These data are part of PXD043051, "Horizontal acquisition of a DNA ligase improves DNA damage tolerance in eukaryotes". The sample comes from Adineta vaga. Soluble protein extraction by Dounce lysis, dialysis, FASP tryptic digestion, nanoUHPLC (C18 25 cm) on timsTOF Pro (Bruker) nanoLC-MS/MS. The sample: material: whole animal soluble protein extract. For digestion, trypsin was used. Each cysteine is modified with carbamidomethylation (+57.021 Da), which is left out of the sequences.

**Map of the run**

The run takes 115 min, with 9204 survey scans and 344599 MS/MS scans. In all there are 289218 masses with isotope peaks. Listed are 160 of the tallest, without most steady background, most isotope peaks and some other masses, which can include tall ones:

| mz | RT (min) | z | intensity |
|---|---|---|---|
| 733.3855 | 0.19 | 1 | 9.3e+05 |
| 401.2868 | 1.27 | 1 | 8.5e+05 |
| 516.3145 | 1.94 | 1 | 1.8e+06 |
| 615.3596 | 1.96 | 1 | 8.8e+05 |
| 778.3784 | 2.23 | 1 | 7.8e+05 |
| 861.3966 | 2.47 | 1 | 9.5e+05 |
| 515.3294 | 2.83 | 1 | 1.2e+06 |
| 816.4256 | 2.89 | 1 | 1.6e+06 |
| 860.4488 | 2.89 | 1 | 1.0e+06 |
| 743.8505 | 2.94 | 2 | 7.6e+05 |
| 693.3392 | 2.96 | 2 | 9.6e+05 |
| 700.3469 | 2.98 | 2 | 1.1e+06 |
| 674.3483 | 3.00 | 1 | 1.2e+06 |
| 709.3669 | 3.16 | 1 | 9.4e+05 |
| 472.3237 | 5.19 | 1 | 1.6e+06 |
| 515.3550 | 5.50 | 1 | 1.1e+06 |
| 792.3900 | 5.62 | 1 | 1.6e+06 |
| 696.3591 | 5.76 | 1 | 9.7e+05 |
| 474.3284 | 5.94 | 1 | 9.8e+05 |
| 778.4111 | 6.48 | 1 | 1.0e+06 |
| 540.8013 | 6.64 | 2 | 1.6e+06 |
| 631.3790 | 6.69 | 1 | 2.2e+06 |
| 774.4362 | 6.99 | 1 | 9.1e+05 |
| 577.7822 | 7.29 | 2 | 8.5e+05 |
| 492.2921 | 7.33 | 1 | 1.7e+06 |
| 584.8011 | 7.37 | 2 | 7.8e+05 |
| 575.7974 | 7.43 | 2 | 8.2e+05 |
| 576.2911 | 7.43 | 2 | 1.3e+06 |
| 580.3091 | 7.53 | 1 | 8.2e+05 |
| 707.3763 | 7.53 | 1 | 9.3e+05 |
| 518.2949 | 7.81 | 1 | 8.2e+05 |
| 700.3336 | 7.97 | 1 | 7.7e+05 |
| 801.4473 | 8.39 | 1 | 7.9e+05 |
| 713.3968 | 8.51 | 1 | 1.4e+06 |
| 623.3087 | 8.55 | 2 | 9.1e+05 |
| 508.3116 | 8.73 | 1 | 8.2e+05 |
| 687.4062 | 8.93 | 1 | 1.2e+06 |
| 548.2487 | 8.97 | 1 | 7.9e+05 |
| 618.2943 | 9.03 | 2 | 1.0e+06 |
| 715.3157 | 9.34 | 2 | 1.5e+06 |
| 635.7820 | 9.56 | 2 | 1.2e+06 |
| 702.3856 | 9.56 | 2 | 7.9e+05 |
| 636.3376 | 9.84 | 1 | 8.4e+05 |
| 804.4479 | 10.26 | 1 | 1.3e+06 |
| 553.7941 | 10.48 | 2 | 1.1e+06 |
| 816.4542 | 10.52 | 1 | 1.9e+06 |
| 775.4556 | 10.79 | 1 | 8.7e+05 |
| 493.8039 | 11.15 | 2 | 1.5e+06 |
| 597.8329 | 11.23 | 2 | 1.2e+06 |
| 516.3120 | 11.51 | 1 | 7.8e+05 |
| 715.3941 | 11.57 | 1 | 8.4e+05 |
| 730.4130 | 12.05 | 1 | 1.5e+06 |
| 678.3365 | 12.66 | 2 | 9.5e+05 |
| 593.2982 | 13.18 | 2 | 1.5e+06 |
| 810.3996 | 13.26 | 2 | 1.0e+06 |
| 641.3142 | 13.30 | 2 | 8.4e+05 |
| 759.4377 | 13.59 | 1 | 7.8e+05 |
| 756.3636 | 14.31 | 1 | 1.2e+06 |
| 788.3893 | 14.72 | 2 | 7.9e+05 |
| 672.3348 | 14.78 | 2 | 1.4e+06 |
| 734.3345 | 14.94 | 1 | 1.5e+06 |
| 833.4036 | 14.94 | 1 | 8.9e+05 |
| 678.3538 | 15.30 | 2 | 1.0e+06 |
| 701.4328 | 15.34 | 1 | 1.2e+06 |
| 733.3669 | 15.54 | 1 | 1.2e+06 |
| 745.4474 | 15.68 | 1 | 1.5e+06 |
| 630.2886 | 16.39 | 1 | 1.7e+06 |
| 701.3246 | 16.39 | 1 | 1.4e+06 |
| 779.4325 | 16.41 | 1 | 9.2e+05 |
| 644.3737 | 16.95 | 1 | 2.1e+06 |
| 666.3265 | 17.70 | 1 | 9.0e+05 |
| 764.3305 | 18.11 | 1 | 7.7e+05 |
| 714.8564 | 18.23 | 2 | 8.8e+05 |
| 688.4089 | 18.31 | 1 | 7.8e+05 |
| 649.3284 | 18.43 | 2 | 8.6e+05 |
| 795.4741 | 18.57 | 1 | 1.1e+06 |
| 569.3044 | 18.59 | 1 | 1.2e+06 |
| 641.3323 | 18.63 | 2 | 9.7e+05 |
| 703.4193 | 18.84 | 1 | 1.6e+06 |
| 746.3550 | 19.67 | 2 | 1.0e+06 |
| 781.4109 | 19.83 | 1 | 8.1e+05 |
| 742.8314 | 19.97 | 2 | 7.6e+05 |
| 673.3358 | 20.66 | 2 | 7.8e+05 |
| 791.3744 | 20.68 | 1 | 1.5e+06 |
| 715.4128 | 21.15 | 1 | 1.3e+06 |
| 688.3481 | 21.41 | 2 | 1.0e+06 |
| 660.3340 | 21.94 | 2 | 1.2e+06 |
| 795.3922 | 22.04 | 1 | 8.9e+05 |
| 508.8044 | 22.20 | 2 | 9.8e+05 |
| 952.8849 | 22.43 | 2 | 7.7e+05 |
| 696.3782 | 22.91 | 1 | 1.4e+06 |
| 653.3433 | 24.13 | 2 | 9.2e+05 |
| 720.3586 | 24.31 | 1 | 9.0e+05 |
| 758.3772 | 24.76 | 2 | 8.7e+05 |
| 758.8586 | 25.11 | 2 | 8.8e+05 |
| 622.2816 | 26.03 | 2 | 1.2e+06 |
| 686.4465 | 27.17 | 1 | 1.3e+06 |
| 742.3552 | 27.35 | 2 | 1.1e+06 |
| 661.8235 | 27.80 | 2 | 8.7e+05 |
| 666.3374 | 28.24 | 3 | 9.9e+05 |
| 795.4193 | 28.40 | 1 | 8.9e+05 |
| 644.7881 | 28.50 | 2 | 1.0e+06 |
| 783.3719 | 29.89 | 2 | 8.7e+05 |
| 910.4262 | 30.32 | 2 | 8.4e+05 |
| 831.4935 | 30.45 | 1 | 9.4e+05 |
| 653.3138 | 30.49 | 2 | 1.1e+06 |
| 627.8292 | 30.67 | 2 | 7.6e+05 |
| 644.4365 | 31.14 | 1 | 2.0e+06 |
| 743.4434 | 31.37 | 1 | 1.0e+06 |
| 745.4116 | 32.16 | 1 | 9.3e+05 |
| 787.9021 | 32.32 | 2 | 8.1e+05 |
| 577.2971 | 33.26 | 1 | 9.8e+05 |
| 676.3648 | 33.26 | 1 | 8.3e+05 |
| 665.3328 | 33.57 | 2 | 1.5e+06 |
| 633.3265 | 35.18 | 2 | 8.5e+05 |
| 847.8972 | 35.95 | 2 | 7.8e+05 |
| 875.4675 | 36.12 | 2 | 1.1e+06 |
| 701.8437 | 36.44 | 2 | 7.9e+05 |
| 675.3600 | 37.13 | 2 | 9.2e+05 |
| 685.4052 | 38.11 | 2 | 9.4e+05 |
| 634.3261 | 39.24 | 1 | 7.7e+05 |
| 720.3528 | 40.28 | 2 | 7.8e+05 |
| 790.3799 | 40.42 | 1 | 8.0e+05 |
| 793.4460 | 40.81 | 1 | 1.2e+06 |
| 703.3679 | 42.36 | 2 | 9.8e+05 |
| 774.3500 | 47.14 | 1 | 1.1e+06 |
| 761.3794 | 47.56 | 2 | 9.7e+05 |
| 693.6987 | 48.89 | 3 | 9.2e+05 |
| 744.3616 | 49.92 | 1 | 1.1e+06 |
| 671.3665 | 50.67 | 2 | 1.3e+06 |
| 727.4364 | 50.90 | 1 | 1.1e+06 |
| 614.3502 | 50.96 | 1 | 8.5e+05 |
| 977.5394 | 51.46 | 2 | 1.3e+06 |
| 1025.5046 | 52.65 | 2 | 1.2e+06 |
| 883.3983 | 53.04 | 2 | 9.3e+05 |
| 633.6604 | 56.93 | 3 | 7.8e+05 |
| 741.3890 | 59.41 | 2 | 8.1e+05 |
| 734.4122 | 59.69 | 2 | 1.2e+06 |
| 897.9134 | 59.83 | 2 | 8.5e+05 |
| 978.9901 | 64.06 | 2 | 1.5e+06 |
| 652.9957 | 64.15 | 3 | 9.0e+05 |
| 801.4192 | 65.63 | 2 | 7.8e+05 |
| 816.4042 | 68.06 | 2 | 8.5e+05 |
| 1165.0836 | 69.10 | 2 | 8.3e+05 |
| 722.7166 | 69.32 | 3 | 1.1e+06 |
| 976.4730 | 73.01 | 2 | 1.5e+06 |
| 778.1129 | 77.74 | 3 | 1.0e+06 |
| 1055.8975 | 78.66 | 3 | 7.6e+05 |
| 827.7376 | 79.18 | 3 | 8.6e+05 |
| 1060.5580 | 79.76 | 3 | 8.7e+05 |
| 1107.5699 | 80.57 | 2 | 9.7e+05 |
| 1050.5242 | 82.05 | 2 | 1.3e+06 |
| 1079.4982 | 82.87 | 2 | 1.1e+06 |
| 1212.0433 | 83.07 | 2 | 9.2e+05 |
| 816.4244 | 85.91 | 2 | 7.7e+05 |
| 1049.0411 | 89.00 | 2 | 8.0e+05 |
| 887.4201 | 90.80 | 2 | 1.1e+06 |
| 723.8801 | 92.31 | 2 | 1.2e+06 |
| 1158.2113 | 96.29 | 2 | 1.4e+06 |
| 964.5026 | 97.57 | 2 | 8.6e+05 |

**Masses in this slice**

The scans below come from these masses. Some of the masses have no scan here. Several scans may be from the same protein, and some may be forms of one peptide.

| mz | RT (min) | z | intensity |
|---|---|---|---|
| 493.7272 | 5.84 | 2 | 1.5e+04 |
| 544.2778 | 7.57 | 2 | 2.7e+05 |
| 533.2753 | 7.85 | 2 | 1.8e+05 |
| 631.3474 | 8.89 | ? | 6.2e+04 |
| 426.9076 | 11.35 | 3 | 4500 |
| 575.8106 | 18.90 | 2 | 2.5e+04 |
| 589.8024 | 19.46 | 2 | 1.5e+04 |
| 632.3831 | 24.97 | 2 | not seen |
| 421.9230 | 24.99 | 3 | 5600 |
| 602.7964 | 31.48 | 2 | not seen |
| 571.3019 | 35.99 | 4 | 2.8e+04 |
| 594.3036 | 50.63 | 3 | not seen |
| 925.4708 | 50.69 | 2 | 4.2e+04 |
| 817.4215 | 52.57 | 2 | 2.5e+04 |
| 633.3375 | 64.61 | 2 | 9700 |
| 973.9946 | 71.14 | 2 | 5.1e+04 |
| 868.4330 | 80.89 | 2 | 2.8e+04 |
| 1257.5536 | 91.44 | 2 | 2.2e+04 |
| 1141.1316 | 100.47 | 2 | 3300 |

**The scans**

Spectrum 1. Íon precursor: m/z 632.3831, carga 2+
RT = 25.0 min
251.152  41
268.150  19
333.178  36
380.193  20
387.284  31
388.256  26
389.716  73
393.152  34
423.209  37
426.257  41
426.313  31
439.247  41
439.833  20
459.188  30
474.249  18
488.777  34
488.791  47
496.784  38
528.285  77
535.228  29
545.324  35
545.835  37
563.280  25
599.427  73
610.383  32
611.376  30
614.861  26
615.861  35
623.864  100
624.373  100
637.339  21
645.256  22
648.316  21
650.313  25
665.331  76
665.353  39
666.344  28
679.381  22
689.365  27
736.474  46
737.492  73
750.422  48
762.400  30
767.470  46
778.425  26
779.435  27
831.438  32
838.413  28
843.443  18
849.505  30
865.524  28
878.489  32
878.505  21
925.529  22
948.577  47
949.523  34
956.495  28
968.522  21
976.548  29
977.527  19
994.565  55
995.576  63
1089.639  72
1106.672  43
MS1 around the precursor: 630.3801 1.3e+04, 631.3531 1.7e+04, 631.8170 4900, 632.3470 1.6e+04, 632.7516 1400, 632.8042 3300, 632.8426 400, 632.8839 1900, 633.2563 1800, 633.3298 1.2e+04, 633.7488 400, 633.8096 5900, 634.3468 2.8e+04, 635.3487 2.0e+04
Potential peptides:
#1 LREEHIVVLR, 99%
Source protein: C2 domain-containing protein (VCS650_LOCUS26268, A0A814XDI4, Adineta steineri)
Peak labels: 599.427 -> y5 | 736.474 -> y6 | 865.524 -> y7 | 994.565 -> y8 | 528.285 -> b4 | 665.331 -> b5 | 333.178 -> b5^2 | 778.425 -> b6 | 389.716 -> b6^2 | 439.247 -> b7^2 | 976.548 -> b8 | 488.777 -> b8^2 | 1089.639 -> b9 | 545.324 -> b9^2 | 977.527 -> y8-17 | 648.316 -> b5-17 | 637.339 -> a5 | 750.422 -> a6 | 623.864 -> parent-17^2 | 380.193 -> int(EHI) | 995.576 -> y8 isotope

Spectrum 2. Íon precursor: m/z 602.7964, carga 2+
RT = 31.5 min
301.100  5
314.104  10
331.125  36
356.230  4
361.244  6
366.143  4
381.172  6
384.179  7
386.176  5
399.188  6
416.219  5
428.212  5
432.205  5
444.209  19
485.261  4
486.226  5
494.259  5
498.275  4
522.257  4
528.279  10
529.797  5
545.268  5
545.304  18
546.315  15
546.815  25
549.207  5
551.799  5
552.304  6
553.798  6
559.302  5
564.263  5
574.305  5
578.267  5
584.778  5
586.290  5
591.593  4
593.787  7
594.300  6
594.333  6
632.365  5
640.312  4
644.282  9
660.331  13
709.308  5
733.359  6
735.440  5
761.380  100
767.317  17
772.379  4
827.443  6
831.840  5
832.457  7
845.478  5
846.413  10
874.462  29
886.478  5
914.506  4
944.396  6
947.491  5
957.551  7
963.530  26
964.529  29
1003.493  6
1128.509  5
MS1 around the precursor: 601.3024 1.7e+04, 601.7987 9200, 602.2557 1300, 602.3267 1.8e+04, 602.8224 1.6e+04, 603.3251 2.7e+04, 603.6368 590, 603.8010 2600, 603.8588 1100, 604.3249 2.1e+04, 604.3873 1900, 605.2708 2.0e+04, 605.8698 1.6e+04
Potential peptides:
#1 SNEITDLEQR, 99%
Source protein: C2 domain-containing protein (VCS650_LOCUS26268, A0A814XDI4, Adineta steineri)
Peak labels: 545.304 -> y4 | 660.331 -> y5 | 761.380 -> y6 | 874.462 -> y7 | 331.125 -> b3 | 444.209 -> b4 | 528.279 -> y4-17 | 593.787 -> parent-18^2

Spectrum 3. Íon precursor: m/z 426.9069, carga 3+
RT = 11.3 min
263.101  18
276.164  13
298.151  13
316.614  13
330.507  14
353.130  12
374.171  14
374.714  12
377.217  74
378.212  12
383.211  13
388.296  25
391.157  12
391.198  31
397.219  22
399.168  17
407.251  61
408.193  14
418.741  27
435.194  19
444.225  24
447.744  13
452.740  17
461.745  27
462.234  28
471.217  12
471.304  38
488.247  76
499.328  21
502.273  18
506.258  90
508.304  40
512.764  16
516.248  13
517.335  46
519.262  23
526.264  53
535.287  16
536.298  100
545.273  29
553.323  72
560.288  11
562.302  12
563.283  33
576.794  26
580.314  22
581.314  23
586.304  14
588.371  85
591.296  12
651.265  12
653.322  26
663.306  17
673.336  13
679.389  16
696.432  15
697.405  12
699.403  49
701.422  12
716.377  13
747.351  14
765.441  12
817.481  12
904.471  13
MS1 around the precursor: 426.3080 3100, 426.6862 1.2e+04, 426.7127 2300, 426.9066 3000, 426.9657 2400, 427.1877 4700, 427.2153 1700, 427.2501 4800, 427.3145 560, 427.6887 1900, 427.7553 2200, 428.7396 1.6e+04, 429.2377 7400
Potential peptides:
#1 KFDATQAEIKK, 99%
Source protein: C2 domain-containing protein (EDS130_LOCUS11825, A0A814ALU6, Adineta ricciae)
Peak labels: 388.296 -> y3 | 517.335 -> y4 | 588.371 -> y5 | 817.481 -> y7 | 502.273 -> y9^2 | 391.198 -> b3 | 462.234 -> b4 | 563.283 -> b5 | 499.328 -> y4-18 | 699.403 -> y6-17 | 374.171 -> b3-17 | 444.225 -> b4-18 | 545.273 -> b5-18 | 673.336 -> b6-18 | 535.287 -> a5
Likely co-fragmented peptide: RIHEKEEEFETTR (4+), giving 377.217 -> y3 | 407.251 -> b3 | 506.258 -> y4 | 536.298 -> b4 | 653.322 -> y5

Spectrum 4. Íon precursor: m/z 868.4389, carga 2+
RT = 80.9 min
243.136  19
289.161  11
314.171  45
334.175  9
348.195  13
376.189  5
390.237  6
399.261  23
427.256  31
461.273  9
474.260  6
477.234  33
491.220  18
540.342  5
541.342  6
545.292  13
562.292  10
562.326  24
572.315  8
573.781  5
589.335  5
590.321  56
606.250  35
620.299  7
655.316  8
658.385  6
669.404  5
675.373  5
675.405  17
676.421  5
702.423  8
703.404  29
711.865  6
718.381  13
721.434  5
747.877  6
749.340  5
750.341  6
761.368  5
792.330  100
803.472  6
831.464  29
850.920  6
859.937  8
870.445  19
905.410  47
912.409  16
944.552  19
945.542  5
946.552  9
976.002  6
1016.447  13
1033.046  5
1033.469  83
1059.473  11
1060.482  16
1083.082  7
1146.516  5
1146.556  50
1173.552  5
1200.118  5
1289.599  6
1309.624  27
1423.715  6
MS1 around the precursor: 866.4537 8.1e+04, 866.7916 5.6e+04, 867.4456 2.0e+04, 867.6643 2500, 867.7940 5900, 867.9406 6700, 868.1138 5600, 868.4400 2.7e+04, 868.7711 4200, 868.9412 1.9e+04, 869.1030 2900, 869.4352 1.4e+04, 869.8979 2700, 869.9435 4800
Potential peptides: no confident match

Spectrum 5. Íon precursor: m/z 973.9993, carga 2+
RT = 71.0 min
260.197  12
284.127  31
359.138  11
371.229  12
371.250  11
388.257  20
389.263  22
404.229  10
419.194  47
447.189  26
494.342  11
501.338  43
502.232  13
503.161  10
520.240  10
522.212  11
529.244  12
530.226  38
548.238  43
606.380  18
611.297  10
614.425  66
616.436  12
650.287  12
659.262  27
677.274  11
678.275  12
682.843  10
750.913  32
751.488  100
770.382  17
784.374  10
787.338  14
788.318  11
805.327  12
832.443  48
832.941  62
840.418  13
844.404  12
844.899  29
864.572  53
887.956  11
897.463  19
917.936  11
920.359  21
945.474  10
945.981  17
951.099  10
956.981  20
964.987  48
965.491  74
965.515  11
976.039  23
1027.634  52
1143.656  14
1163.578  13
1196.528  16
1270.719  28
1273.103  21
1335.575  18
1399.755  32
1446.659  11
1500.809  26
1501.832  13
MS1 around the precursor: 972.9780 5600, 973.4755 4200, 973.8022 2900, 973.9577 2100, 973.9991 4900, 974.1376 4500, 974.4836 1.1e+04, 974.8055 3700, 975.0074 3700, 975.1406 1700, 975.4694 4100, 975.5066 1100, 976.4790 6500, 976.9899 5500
Potential peptides:
#1 GPEYTEQDYIHLLQLK, 99%
Source protein: Exocyst complex component Sec8 (EDS130_LOCUS32751, A0A815GKJ4, Adineta ricciae)
Peak labels: 260.197 -> y2 | 388.257 -> y3 | 501.338 -> y4 | 614.425 -> y5 | 751.488 -> y6 | 864.572 -> y7 | 1027.634 -> y8 | 1270.719 -> y10 | 1399.755 -> y11 | 1500.809 -> y12 | 750.913 -> y12^2 | 832.443 -> y13^2 | 945.474 -> y15^2 | 284.127 -> b3 | 447.189 -> b4 | 548.238 -> b5 | 677.274 -> b6 | 805.327 -> b7 | 920.359 -> b8 | 1196.528 -> b10 | 1446.659 -> b12 | 844.404 -> b14^2 | 371.229 -> y3-17 | 887.956 -> y14-18^2 | 530.226 -> b5-18 | 659.262 -> b6-18 | 787.338 -> b7-18 | 788.318 -> b7-17 | 419.194 -> a4 | 520.240 -> a5 | 964.987 -> parent-18^2 | 965.491 -> parent-17^2 | 529.244 -> int(DYIH) | 832.941 -> y13^2 isotope | 945.981 -> y15^2 isotope

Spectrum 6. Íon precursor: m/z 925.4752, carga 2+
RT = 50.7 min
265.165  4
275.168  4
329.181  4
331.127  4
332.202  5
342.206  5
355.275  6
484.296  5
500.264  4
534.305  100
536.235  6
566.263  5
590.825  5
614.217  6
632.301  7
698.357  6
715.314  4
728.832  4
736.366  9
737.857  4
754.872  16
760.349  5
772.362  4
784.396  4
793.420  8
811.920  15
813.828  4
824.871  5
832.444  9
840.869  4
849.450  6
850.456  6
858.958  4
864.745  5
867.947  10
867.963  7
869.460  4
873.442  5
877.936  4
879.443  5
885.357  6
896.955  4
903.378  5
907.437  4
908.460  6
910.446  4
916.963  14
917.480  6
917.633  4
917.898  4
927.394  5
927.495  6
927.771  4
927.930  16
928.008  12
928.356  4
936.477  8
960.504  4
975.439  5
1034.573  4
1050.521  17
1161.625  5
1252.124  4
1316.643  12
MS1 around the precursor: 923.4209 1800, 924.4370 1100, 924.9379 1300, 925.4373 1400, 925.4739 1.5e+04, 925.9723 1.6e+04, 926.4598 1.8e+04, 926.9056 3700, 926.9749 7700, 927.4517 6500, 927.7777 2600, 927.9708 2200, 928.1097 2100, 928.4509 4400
Potential peptides:
#1 DLINTDKNSLSDPYVR, 90%
Source protein: C2 domain-containing protein (VCS650_LOCUS26268, A0A814XDI4, Adineta steineri)
Peak labels: 534.305 -> y4 | 736.366 -> y6 | 849.450 -> y7 | 936.477 -> y8 | 1050.521 -> y9 | 754.872 -> y13^2 | 867.947 -> y15^2 | 342.206 -> b3 | 1316.643 -> b12 | 632.301 -> y5-17 | 858.958 -> y15-18^2 | 916.963 -> parent-17^2 | 329.181 -> int(INT) | 331.127 -> int(NTD)

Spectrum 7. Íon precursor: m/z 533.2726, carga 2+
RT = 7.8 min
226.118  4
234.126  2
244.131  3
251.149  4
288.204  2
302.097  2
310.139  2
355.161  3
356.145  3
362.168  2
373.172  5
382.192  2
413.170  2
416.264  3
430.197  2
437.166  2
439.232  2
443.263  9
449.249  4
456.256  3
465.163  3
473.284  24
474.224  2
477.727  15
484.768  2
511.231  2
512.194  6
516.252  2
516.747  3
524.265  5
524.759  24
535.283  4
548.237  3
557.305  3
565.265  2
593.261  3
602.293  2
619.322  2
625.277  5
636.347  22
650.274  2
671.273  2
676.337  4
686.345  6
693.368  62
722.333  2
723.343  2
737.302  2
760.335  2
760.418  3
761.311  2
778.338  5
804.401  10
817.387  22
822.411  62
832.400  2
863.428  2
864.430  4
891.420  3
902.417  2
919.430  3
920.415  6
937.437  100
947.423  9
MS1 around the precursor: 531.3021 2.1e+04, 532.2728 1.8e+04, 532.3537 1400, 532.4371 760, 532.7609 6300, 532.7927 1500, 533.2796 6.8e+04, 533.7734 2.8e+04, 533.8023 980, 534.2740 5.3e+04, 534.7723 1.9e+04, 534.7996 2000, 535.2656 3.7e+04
Potential peptides:
#1 KDEGYGQIR, 99%
Source protein: C2 domain-containing protein (VCS650_LOCUS26268, A0A814XDI4, Adineta steineri)
Peak labels: 288.204 -> y2 | 416.264 -> y3 | 473.284 -> y4 | 636.347 -> y5 | 693.368 -> y6 | 822.411 -> y7 | 937.437 -> y8 | 244.131 -> b2 | 373.172 -> b3 | 430.197 -> b4 | 593.261 -> b5 | 650.274 -> b6 | 778.338 -> b7 | 891.420 -> b8 | 456.256 -> y4-17 | 619.322 -> y5-17 | 676.337 -> y6-17 | 804.401 -> y7-18 | 919.430 -> y8-18 | 920.415 -> y8-17 | 226.118 -> b2-18 | 355.161 -> b3-18 | 356.145 -> b3-17 | 413.170 -> b4-17 | 760.335 -> b7-18 | 761.311 -> b7-17 | 565.265 -> a5 | 863.428 -> a8 | 524.265 -> parent-18^2 | 524.759 -> parent-17^2 | 302.097 -> int(DEG) | 465.163 -> int(DEGY)

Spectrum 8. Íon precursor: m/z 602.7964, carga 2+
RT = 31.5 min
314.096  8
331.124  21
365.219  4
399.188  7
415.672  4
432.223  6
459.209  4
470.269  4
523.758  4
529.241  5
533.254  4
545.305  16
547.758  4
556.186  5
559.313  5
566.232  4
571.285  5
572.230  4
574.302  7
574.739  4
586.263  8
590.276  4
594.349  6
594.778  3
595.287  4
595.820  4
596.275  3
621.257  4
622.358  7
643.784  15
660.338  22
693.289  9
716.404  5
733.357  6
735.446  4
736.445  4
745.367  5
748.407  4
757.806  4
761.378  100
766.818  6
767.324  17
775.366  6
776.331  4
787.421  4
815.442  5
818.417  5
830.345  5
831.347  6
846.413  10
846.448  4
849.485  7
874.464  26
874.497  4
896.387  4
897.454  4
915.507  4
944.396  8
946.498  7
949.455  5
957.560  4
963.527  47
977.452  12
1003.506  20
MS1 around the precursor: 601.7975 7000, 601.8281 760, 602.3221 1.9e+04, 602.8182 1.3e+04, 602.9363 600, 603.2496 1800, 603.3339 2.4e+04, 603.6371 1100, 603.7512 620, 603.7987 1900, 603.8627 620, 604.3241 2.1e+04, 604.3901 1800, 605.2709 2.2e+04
Same precursor as scan 2 and at about the same time. Shared peaks include that scan's b3, y4, y5, y6 and y7.
Potential peptides:
#1 SNEITDLEQR, 99%
Source protein: C2 domain-containing protein (VCS650_LOCUS26268, A0A814XDI4, Adineta steineri)
Peak labels: 432.223 -> y3 | 545.305 -> y4 | 660.338 -> y5 | 761.378 -> y6 | 874.464 -> y7 | 1003.506 -> y8 | 331.124 -> b3 | 314.096 -> b3-17 | 459.209 -> int(EITD)

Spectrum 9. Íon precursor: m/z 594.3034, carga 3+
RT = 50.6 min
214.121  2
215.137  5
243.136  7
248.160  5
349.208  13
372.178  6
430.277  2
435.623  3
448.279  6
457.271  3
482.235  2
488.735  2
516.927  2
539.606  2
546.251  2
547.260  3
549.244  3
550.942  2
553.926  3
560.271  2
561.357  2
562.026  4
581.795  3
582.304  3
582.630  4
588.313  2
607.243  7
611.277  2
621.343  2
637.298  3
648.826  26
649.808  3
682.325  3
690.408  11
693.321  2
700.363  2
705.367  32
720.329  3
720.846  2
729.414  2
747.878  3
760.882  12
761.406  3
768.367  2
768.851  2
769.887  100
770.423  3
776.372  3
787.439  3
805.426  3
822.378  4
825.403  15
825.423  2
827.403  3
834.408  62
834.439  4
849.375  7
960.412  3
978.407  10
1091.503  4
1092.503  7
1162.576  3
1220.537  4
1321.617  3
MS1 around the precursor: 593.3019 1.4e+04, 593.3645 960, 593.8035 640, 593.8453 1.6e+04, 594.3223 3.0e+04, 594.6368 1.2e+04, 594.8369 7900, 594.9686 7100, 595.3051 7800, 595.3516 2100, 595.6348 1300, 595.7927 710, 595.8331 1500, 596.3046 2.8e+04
Potential peptides:
#1 LEELGRDYDELVTTK, 99%
Source protein: C2 domain-containing protein (VCS650_LOCUS26268, A0A814XDI4, Adineta steineri)
Peak labels: 248.160 -> y2 | 349.208 -> y3 | 448.279 -> y4 | 561.357 -> y5 | 690.408 -> y6 | 805.426 -> y7 | 648.826 -> y11^2 | 705.367 -> y12^2 | 769.887 -> y13^2 | 834.408 -> y14^2 | 243.136 -> b2 | 372.178 -> b3 | 488.735 -> b8^2 | 1091.503 -> b9 | 546.251 -> b9^2 | 1220.537 -> b10 | 760.882 -> y13-18^2 | 825.403 -> y14-18^2 | 215.137 -> a2

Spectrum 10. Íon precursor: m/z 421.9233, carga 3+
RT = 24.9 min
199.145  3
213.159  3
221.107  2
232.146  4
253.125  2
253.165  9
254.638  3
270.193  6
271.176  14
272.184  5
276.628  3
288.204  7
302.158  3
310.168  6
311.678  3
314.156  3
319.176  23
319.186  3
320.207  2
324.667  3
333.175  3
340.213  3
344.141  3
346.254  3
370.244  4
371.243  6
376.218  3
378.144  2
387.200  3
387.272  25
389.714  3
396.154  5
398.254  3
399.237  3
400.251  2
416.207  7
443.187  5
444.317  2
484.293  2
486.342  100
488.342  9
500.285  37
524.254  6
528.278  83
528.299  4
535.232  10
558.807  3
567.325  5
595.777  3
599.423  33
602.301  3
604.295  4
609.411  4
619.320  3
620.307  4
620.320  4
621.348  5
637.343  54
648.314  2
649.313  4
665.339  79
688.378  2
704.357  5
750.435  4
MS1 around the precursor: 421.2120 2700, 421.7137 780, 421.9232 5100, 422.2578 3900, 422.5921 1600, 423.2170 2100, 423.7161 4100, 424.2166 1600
The same neutral mass as scan 1, at another charge and at about the same time. Recurring here: scan 1's b4, b5, b5^2, b6^2 and y5.
Potential peptides:
#1 LREEHIVVLR, 99%
Source protein: C2 domain-containing protein (VCS650_LOCUS26268, A0A814XDI4, Adineta steineri)
Peak labels: 288.204 -> y2 | 387.272 -> y3 | 486.342 -> y4 | 599.423 -> y5 | 270.193 -> b2 | 399.237 -> b3 | 528.278 -> b4 | 665.339 -> b5 | 333.175 -> b5^2 | 389.714 -> b6^2 | 271.176 -> y2-17 | 370.244 -> y3-17 | 567.325 -> y9-17^2 | 253.165 -> b2-17 | 648.314 -> b5-17 | 371.243 -> a3 | 500.285 -> a4 | 637.343 -> a5 | 199.145 -> int(VV) | 213.159 -> int(IV) | 378.144 -> int(EEH-18) | 396.154 -> int(EEH)

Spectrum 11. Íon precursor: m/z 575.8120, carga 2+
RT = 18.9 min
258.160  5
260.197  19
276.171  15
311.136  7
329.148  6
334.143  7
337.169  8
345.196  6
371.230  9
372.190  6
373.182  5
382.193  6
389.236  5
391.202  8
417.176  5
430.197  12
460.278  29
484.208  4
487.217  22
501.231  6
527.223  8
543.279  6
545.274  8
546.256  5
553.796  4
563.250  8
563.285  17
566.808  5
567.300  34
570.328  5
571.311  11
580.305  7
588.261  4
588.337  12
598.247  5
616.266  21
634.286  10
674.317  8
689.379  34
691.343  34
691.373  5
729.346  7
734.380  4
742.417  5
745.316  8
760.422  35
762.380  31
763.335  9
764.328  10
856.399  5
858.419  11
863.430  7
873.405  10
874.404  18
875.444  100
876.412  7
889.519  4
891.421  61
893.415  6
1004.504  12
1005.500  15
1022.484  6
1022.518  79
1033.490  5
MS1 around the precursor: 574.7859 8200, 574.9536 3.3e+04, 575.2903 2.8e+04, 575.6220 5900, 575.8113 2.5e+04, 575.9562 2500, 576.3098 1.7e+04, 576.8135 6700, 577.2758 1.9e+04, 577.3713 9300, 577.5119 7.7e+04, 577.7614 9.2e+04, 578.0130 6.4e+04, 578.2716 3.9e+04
Against scan 3, this peptide measures about 128.09 Da lighter. Shared peaks include that scan's b3 and b5. Shifted by that mass: that scan's y4 to 389.236 (y3 here), y5 to 460.278 (y4 here), y7 to 689.379 (y6 here).
Potential peptides:
#1 KFDATQAEIK, 99%
Source protein: C2 domain-containing protein (EDS130_LOCUS11825, A0A814ALU6, Adineta ricciae)
Peak labels: 260.197 -> y2 | 389.236 -> y3 | 460.278 -> y4 | 588.337 -> y5 | 689.379 -> y6 | 345.196 -> y6^2 | 760.422 -> y7 | 875.444 -> y8 | 1022.518 -> y9 | 276.171 -> b2 | 391.202 -> b3 | 563.285 -> b5 | 691.343 -> b6 | 762.380 -> b7 | 891.421 -> b8 | 1004.504 -> b9 | 371.230 -> y3-18 | 570.328 -> y5-18 | 571.311 -> y5-17 | 742.417 -> y7-18 | 858.419 -> y8-17 | 1005.500 -> y9-17 | 258.160 -> b2-18 | 545.274 -> b5-18 | 546.256 -> b5-17 | 674.317 -> b6-17 | 337.169 -> b6-18^2 | 873.405 -> b8-18 | 874.404 -> b8-17 | 734.380 -> a7 | 863.430 -> a8 | 566.808 -> parent-18^2 | 567.300 -> parent-17^2 | 311.136 -> int(QAE-18) | 329.148 -> int(QAE) | 334.143 -> int(FDA) | 372.190 -> int(ATQA) | 430.197 -> int(TQAE)

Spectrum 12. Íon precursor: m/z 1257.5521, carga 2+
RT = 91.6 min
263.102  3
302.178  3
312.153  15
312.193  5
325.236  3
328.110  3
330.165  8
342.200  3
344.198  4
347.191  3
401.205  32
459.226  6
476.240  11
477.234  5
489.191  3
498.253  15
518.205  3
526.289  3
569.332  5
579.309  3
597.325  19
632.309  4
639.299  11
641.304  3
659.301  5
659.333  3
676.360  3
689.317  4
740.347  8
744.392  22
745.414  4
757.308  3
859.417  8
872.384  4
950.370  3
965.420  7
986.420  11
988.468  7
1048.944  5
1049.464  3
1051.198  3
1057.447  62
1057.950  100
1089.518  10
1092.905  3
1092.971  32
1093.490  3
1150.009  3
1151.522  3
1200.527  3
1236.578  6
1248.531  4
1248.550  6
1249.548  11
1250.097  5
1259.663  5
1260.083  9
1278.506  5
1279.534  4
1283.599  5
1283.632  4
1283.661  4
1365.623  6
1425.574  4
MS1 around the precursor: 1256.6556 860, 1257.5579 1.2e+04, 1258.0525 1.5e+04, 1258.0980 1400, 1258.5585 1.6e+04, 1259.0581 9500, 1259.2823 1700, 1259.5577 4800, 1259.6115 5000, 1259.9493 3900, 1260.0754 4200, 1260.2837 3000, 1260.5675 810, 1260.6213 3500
Potential peptides:
#1 DTLAPVFDETFEYDMTYEEAK, 99%
Source protein: C2 domain-containing protein (VCS650_LOCUS26268, A0A814XDI4, Adineta steineri)
Peak labels: 347.191 -> y3 | 476.240 -> y4 | 639.299 -> y5 | 740.347 -> y6 | 986.420 -> y8 | 1278.506 -> y10 | 1425.574 -> y11 | 1057.447 -> y17^2 | 1092.971 -> y18^2 | 330.165 -> b3 | 401.205 -> b4 | 498.253 -> b5 | 597.325 -> b6 | 744.392 -> b7 | 859.417 -> b8 | 988.468 -> b9 | 1089.518 -> b10 | 1236.578 -> b11 | 1365.623 -> b12 | 950.370 -> y15-18^2 | 1048.944 -> y17-17^2 | 312.153 -> b3-18 | 579.309 -> b6-18 | 569.332 -> a6 | 1248.550 -> parent-18^2 | 263.102 -> int(FD) | 344.198 -> int(PVF) | 459.226 -> int(PVFD) | 689.317 -> int(PVFDET) | 1057.950 -> y17^2 isotope

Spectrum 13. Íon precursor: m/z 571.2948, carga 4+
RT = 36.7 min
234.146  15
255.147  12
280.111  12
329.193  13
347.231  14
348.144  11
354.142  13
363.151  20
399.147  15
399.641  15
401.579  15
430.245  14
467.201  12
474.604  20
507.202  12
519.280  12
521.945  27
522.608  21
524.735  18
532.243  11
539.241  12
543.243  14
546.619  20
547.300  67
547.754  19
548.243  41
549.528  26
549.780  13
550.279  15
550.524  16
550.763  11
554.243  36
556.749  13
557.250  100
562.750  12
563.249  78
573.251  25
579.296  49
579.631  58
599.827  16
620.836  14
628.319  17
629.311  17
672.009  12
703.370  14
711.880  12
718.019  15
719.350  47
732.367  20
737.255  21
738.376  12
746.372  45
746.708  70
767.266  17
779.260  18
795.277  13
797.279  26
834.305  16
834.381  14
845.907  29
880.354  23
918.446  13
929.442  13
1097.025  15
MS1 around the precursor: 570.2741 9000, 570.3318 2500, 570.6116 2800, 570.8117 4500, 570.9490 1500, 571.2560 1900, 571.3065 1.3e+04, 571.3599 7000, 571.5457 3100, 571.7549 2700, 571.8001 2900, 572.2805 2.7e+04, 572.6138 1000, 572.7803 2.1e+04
Potential peptides: no confident match

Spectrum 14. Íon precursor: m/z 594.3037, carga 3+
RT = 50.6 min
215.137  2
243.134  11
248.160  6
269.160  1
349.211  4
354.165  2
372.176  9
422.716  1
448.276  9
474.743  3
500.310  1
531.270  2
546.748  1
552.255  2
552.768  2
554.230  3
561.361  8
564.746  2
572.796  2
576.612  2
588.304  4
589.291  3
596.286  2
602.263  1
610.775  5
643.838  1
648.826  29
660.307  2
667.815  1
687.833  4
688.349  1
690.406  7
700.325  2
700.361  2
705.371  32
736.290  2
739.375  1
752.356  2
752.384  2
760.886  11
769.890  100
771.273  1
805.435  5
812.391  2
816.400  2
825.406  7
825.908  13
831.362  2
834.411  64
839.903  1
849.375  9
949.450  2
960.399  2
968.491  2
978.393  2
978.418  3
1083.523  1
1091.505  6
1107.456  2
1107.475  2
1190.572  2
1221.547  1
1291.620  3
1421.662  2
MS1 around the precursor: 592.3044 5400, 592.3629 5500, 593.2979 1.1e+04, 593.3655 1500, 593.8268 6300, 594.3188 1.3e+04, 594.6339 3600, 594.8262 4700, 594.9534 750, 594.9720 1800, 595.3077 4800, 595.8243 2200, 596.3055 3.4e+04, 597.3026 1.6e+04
The same precursor as scan 9 and at about the same time. The peaks in common include scan 9's y4, y5, y6, y7, y11^2, y12^2, y13^2 and y14^2.
Potential peptides:
#1 LEELGRDYDELVTTK, 99%
Source protein: C2 domain-containing protein (VCS650_LOCUS26268, A0A814XDI4, Adineta steineri)
Peak labels: 248.160 -> y2 | 349.211 -> y3 | 448.276 -> y4 | 561.361 -> y5 | 690.406 -> y6 | 805.435 -> y7 | 968.491 -> y8 | 1083.523 -> y9 | 648.826 -> y11^2 | 705.371 -> y12^2 | 769.890 -> y13^2 | 834.411 -> y14^2 | 243.134 -> b2 | 372.176 -> b3 | 1091.505 -> b9 | 610.775 -> b10^2 | 760.886 -> y13-18^2 | 825.406 -> y14-18^2 | 825.908 -> y14-17^2 | 354.165 -> b3-18 | 602.263 -> b10-17^2 | 215.137 -> a2 | 588.304 -> parent-18^3

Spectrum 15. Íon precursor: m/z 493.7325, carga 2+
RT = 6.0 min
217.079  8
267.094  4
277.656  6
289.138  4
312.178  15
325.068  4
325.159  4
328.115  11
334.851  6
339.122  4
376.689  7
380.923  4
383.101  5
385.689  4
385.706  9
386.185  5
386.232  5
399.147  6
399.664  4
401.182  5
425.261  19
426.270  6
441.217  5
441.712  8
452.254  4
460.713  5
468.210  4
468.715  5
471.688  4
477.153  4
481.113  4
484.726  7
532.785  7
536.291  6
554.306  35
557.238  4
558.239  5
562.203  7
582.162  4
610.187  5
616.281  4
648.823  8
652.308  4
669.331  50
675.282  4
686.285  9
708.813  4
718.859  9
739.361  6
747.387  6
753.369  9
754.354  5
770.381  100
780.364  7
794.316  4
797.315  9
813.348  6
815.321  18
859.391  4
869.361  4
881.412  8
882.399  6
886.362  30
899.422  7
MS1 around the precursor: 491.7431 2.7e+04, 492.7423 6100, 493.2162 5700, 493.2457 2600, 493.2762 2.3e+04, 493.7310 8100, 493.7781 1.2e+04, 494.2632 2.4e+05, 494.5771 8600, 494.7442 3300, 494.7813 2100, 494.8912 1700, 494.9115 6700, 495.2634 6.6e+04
Potential peptides:
#1 SETDELHR, 95%
Source protein: C2 domain-containing protein (VCS650_LOCUS26268, A0A814XDI4, Adineta steineri)
Peak labels: 312.178 -> y2 | 425.261 -> y3 | 554.306 -> y4 | 277.656 -> y4^2 | 669.331 -> y5 | 770.381 -> y6 | 385.689 -> y6^2 | 899.422 -> y7 | 217.079 -> b2 | 562.203 -> b5 | 675.282 -> b6 | 536.291 -> y4-18 | 652.308 -> y5-17 | 376.689 -> y6-18^2 | 881.412 -> y7-18 | 882.399 -> y7-17 | 441.217 -> y7-18^2 | 484.726 -> parent-18^2

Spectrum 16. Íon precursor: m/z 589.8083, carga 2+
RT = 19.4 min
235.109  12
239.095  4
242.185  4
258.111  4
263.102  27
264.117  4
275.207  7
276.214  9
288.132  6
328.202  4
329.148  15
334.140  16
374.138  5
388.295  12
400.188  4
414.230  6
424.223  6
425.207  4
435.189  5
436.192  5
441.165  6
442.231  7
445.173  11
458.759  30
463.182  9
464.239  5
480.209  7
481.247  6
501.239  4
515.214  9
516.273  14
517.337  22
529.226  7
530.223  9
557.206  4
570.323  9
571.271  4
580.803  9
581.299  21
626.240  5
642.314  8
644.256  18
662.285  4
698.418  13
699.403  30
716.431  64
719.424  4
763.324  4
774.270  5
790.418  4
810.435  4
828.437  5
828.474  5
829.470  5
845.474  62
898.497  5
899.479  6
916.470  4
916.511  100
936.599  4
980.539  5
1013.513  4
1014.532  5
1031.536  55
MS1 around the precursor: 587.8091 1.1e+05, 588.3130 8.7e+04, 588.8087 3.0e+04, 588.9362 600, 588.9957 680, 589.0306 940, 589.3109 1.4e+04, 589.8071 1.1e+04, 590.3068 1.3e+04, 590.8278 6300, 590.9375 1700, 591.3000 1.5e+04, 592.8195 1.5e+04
Relative to scan 3, this peptide measures about 100.10 Da lighter. The peaks in common include that scan's y3 and y4. Moved by the same mass: scan 3's b5 to 463.182 (b4 here).
Potential peptides:
#1 FDAT[Formyl]QAEIKK, 90%
Source protein: C2 domain-containing protein (EDS130_LOCUS11825, A0A814ALU6, Adineta ricciae)
Peak labels: 275.207 -> y2 | 388.295 -> y3 | 517.337 -> y4 | 716.431 -> y6 | 845.474 -> y7 | 916.511 -> y8 | 458.759 -> y8^2 | 1031.536 -> y9 | 516.273 -> y9^2 | 263.102 -> b2 | 334.140 -> b3 | 463.182 -> b4 | 662.285 -> b6 | 698.418 -> y6-18 | 699.403 -> y6-17 | 828.437 -> y7-17 | 414.230 -> y7-18^2 | 898.497 -> y8-18 | 899.479 -> y8-17 | 445.173 -> b4-18 | 235.109 -> a2 | 435.189 -> a4 | 580.803 -> parent-18^2 | 581.299 -> parent-17^2 | 242.185 -> int(IK) | 258.111 -> int(T[Formyl]Q) | 329.148 -> int(AT[Formyl]Q) | 442.231 -> int(QAEI)

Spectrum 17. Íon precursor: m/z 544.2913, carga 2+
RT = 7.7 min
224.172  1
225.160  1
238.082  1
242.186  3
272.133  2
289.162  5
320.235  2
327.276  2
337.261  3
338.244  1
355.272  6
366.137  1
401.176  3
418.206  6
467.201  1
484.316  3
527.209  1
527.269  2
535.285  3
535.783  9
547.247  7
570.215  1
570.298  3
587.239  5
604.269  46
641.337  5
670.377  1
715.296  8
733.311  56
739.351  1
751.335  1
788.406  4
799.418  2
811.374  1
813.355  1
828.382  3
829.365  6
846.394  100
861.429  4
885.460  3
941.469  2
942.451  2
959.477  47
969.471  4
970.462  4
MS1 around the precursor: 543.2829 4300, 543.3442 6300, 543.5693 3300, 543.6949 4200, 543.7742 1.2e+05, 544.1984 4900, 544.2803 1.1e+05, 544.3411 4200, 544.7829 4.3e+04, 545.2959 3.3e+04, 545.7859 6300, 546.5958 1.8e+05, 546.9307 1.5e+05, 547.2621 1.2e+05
Potential peptides:
#1 KLLEGEENR, 98%
Source protein: C2 domain-containing protein (VCS650_LOCUS26268, A0A814XDI4, Adineta steineri)
Peak labels: 289.162 -> y2 | 418.206 -> y3 | 547.247 -> y4 | 604.269 -> y5 | 733.311 -> y6 | 846.394 -> y7 | 959.477 -> y8 | 242.186 -> b2 | 355.272 -> b3 | 484.316 -> b4 | 670.377 -> b6 | 799.418 -> b7 | 272.133 -> y2-17 | 401.176 -> y3-17 | 587.239 -> y5-17 | 715.296 -> y6-18 | 828.382 -> y7-18 | 829.365 -> y7-17 | 941.469 -> y8-18 | 942.451 -> y8-17 | 225.160 -> b2-17 | 337.261 -> b3-18 | 338.244 -> b3-17 | 327.276 -> a3 | 535.285 -> parent-18^2 | 535.783 -> parent-17^2
Likely co-fragmented peptide: SNPFAGASHAK (2+), giving 570.298 -> y6 | 641.337 -> y7 | 788.406 -> y8 | 885.460 -> y9

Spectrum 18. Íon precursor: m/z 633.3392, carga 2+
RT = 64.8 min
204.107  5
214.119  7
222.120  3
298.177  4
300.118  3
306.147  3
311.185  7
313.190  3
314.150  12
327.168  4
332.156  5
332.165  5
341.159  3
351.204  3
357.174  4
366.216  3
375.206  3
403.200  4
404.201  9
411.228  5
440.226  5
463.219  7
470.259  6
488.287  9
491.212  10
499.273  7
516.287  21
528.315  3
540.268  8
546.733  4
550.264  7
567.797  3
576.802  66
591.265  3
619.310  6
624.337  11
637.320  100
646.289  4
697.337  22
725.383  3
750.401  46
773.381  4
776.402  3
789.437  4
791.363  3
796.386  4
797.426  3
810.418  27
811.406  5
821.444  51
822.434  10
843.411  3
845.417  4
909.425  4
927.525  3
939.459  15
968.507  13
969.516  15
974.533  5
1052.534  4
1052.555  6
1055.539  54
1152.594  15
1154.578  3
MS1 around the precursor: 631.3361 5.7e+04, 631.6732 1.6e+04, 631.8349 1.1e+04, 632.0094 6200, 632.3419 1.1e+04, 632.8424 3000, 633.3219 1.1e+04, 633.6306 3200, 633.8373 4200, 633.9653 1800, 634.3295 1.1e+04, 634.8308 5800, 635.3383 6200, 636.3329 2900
Potential peptides:
#1 VNLEIFSNAMK, 65%
#2 anything else, 35%
Source protein: Exocyst complex component Sec8 (EDS130_LOCUS32751, A0A815GKJ4, Adineta ricciae), if the peptide is right
Peak labels: 550.264 -> y5 | 697.337 -> y6 | 810.418 -> y7 | 939.459 -> y8 | 1052.534 -> y9 | 214.119 -> b2 | 332.165 -> y3-17

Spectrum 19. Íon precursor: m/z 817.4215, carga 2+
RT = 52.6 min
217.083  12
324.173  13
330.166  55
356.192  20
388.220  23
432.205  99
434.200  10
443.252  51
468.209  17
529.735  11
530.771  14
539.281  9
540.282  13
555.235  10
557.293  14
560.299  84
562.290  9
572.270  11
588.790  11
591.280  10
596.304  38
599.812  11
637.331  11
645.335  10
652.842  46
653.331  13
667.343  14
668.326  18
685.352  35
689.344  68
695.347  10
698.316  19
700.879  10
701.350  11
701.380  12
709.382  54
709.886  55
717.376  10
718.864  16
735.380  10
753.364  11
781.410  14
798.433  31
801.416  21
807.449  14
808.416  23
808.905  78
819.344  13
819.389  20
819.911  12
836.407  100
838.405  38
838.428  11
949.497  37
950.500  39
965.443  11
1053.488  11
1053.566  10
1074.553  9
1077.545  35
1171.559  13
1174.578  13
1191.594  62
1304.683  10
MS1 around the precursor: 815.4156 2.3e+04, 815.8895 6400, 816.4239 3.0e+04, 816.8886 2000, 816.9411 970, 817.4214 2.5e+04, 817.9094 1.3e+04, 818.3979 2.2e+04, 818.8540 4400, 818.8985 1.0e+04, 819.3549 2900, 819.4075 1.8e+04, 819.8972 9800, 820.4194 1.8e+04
Potential peptides:
#1 SELINQLFEKPCR, 99%
Source protein: Exocyst complex component Sec8 (EDS130_LOCUS32751, A0A815GKJ4, Adineta ricciae)
Peak labels: 432.205 -> y3 | 560.299 -> y4 | 689.344 -> y5 | 836.407 -> y6 | 949.497 -> y7 | 1077.545 -> y8 | 539.281 -> y8^2 | 1191.594 -> y9 | 596.304 -> y9^2 | 1304.683 -> y10 | 652.842 -> y10^2 | 709.382 -> y11^2 | 217.083 -> b2 | 330.166 -> b3 | 443.252 -> b4 | 557.293 -> b5 | 685.352 -> b6 | 798.433 -> b7 | 1074.553 -> b9 | 819.389 -> y6-17 | 530.771 -> y8-17^2 | 1174.578 -> y9-17 | 700.879 -> y11-17^2 | 667.343 -> b6-18 | 668.326 -> b6-17 | 781.410 -> b7-17 | 808.416 -> parent-18^2 | 808.905 -> parent-17^2 | 356.192 -> int(INQ) | 701.380 -> y11-17^2 isotope | 709.886 -> y11^2 isotope | 950.500 -> y7 isotope

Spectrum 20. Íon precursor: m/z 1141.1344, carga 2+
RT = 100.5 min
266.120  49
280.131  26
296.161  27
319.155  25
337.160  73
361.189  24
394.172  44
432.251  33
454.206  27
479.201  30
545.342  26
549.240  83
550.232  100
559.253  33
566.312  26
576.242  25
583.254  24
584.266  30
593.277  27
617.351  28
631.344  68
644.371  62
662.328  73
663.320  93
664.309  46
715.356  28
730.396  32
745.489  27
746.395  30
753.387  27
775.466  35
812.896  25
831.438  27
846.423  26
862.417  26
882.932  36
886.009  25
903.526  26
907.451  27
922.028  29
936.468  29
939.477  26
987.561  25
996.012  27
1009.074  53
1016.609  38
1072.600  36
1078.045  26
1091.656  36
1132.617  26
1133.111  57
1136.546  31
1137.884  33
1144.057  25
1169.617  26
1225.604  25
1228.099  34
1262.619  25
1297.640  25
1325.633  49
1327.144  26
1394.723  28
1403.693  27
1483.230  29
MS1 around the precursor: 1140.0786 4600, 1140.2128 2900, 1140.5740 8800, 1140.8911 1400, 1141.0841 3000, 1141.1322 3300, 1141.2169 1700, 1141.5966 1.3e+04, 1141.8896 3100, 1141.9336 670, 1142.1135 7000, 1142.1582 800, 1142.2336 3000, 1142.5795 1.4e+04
Potential peptides:
#1 HQAPDLYLDVLLQSLSILSR, 90%
Source protein: Exocyst complex component Sec8 (EDS130_LOCUS32751, A0A815GKJ4, Adineta ricciae)
Peak labels: 775.466 -> y7 | 903.526 -> y8 | 1016.609 -> y9 | 1072.600 -> y19^2 | 337.160 -> b3 | 549.240 -> b5 | 662.328 -> b6 | 1132.617 -> parent-17^2 | 1133.111 -> parent-17^2 isotope

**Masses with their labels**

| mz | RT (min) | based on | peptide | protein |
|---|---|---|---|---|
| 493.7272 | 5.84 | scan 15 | SETDELHR | C2 domain-containing protein (A0A814XDI4) |
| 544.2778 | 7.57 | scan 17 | KLLEGEENR | C2 domain-containing protein (A0A814XDI4) |
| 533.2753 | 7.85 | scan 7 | KDEGYGQIR | C2 domain-containing protein (A0A814XDI4) |
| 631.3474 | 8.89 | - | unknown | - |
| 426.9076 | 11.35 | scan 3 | KFDATQAEIKK | C2 domain-containing protein (A0A814ALU6) |
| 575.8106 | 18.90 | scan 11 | KFDATQAEIK | C2 domain-containing protein (A0A814ALU6) |
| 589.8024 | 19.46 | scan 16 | FDAT[Formyl]QAEIKK | C2 domain-containing protein (A0A814ALU6) |
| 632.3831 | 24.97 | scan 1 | LREEHIVVLR | C2 domain-containing protein (A0A814XDI4) |
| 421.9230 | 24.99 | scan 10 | LREEHIVVLR | C2 domain-containing protein (A0A814XDI4) |
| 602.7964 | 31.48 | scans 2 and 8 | SNEITDLEQR | C2 domain-containing protein (A0A814XDI4) |
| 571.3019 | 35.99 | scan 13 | unknown | - |
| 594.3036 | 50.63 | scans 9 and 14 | LEELGRDYDELVTTK | C2 domain-containing protein (A0A814XDI4) |
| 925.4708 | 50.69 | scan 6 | DLINTDKNSLSDPYVR | C2 domain-containing protein (A0A814XDI4) |
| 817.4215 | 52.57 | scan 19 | SELINQLFEKPCR | Exocyst complex component Sec8 (A0A815GKJ4) |
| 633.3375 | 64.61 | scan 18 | VNLEIFSNAMK (uncertain) | Exocyst complex component Sec8 (A0A815GKJ4), if the peptide is right |
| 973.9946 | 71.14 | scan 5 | GPEYTEQDYIHLLQLK | Exocyst complex component Sec8 (A0A815GKJ4) |
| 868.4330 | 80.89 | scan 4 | unknown | - |
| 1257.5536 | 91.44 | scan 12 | DTLAPVFDETFEYDMTYEEAK | C2 domain-containing protein (A0A814XDI4) |
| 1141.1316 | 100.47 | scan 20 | HQAPDLYLDVLLQSLSILSR | Exocyst complex component Sec8 (A0A815GKJ4) |

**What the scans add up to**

- Scans 1, 2, 6, 7, 8, 9, 10, 12, 14, 15 and 17: 8 peptides of C2 domain-containing protein (VCS650_LOCUS26268, A0A814XDI4, Adineta steineri). These scans cover residues 467-481, 493-501, 707-715, 736-751, 771-791, 1204-1213, 1226-1233 and 1292-1301 of its 1520 residues.
- Scans 3, 11 and 16: 3 peptides of C2 domain-containing protein (EDS130_LOCUS11825, A0A814ALU6, Adineta ricciae). These scans cover residues 162-172 of its 197 residues.
- Scans 5, 19 and 20: 3 peptides of Exocyst complex component Sec8 (EDS130_LOCUS32751, A0A815GKJ4, Adineta ricciae). These scans cover residues 178-190, 262-281 and 976-991 of its 1030 residues. Scan 18 may belong here too.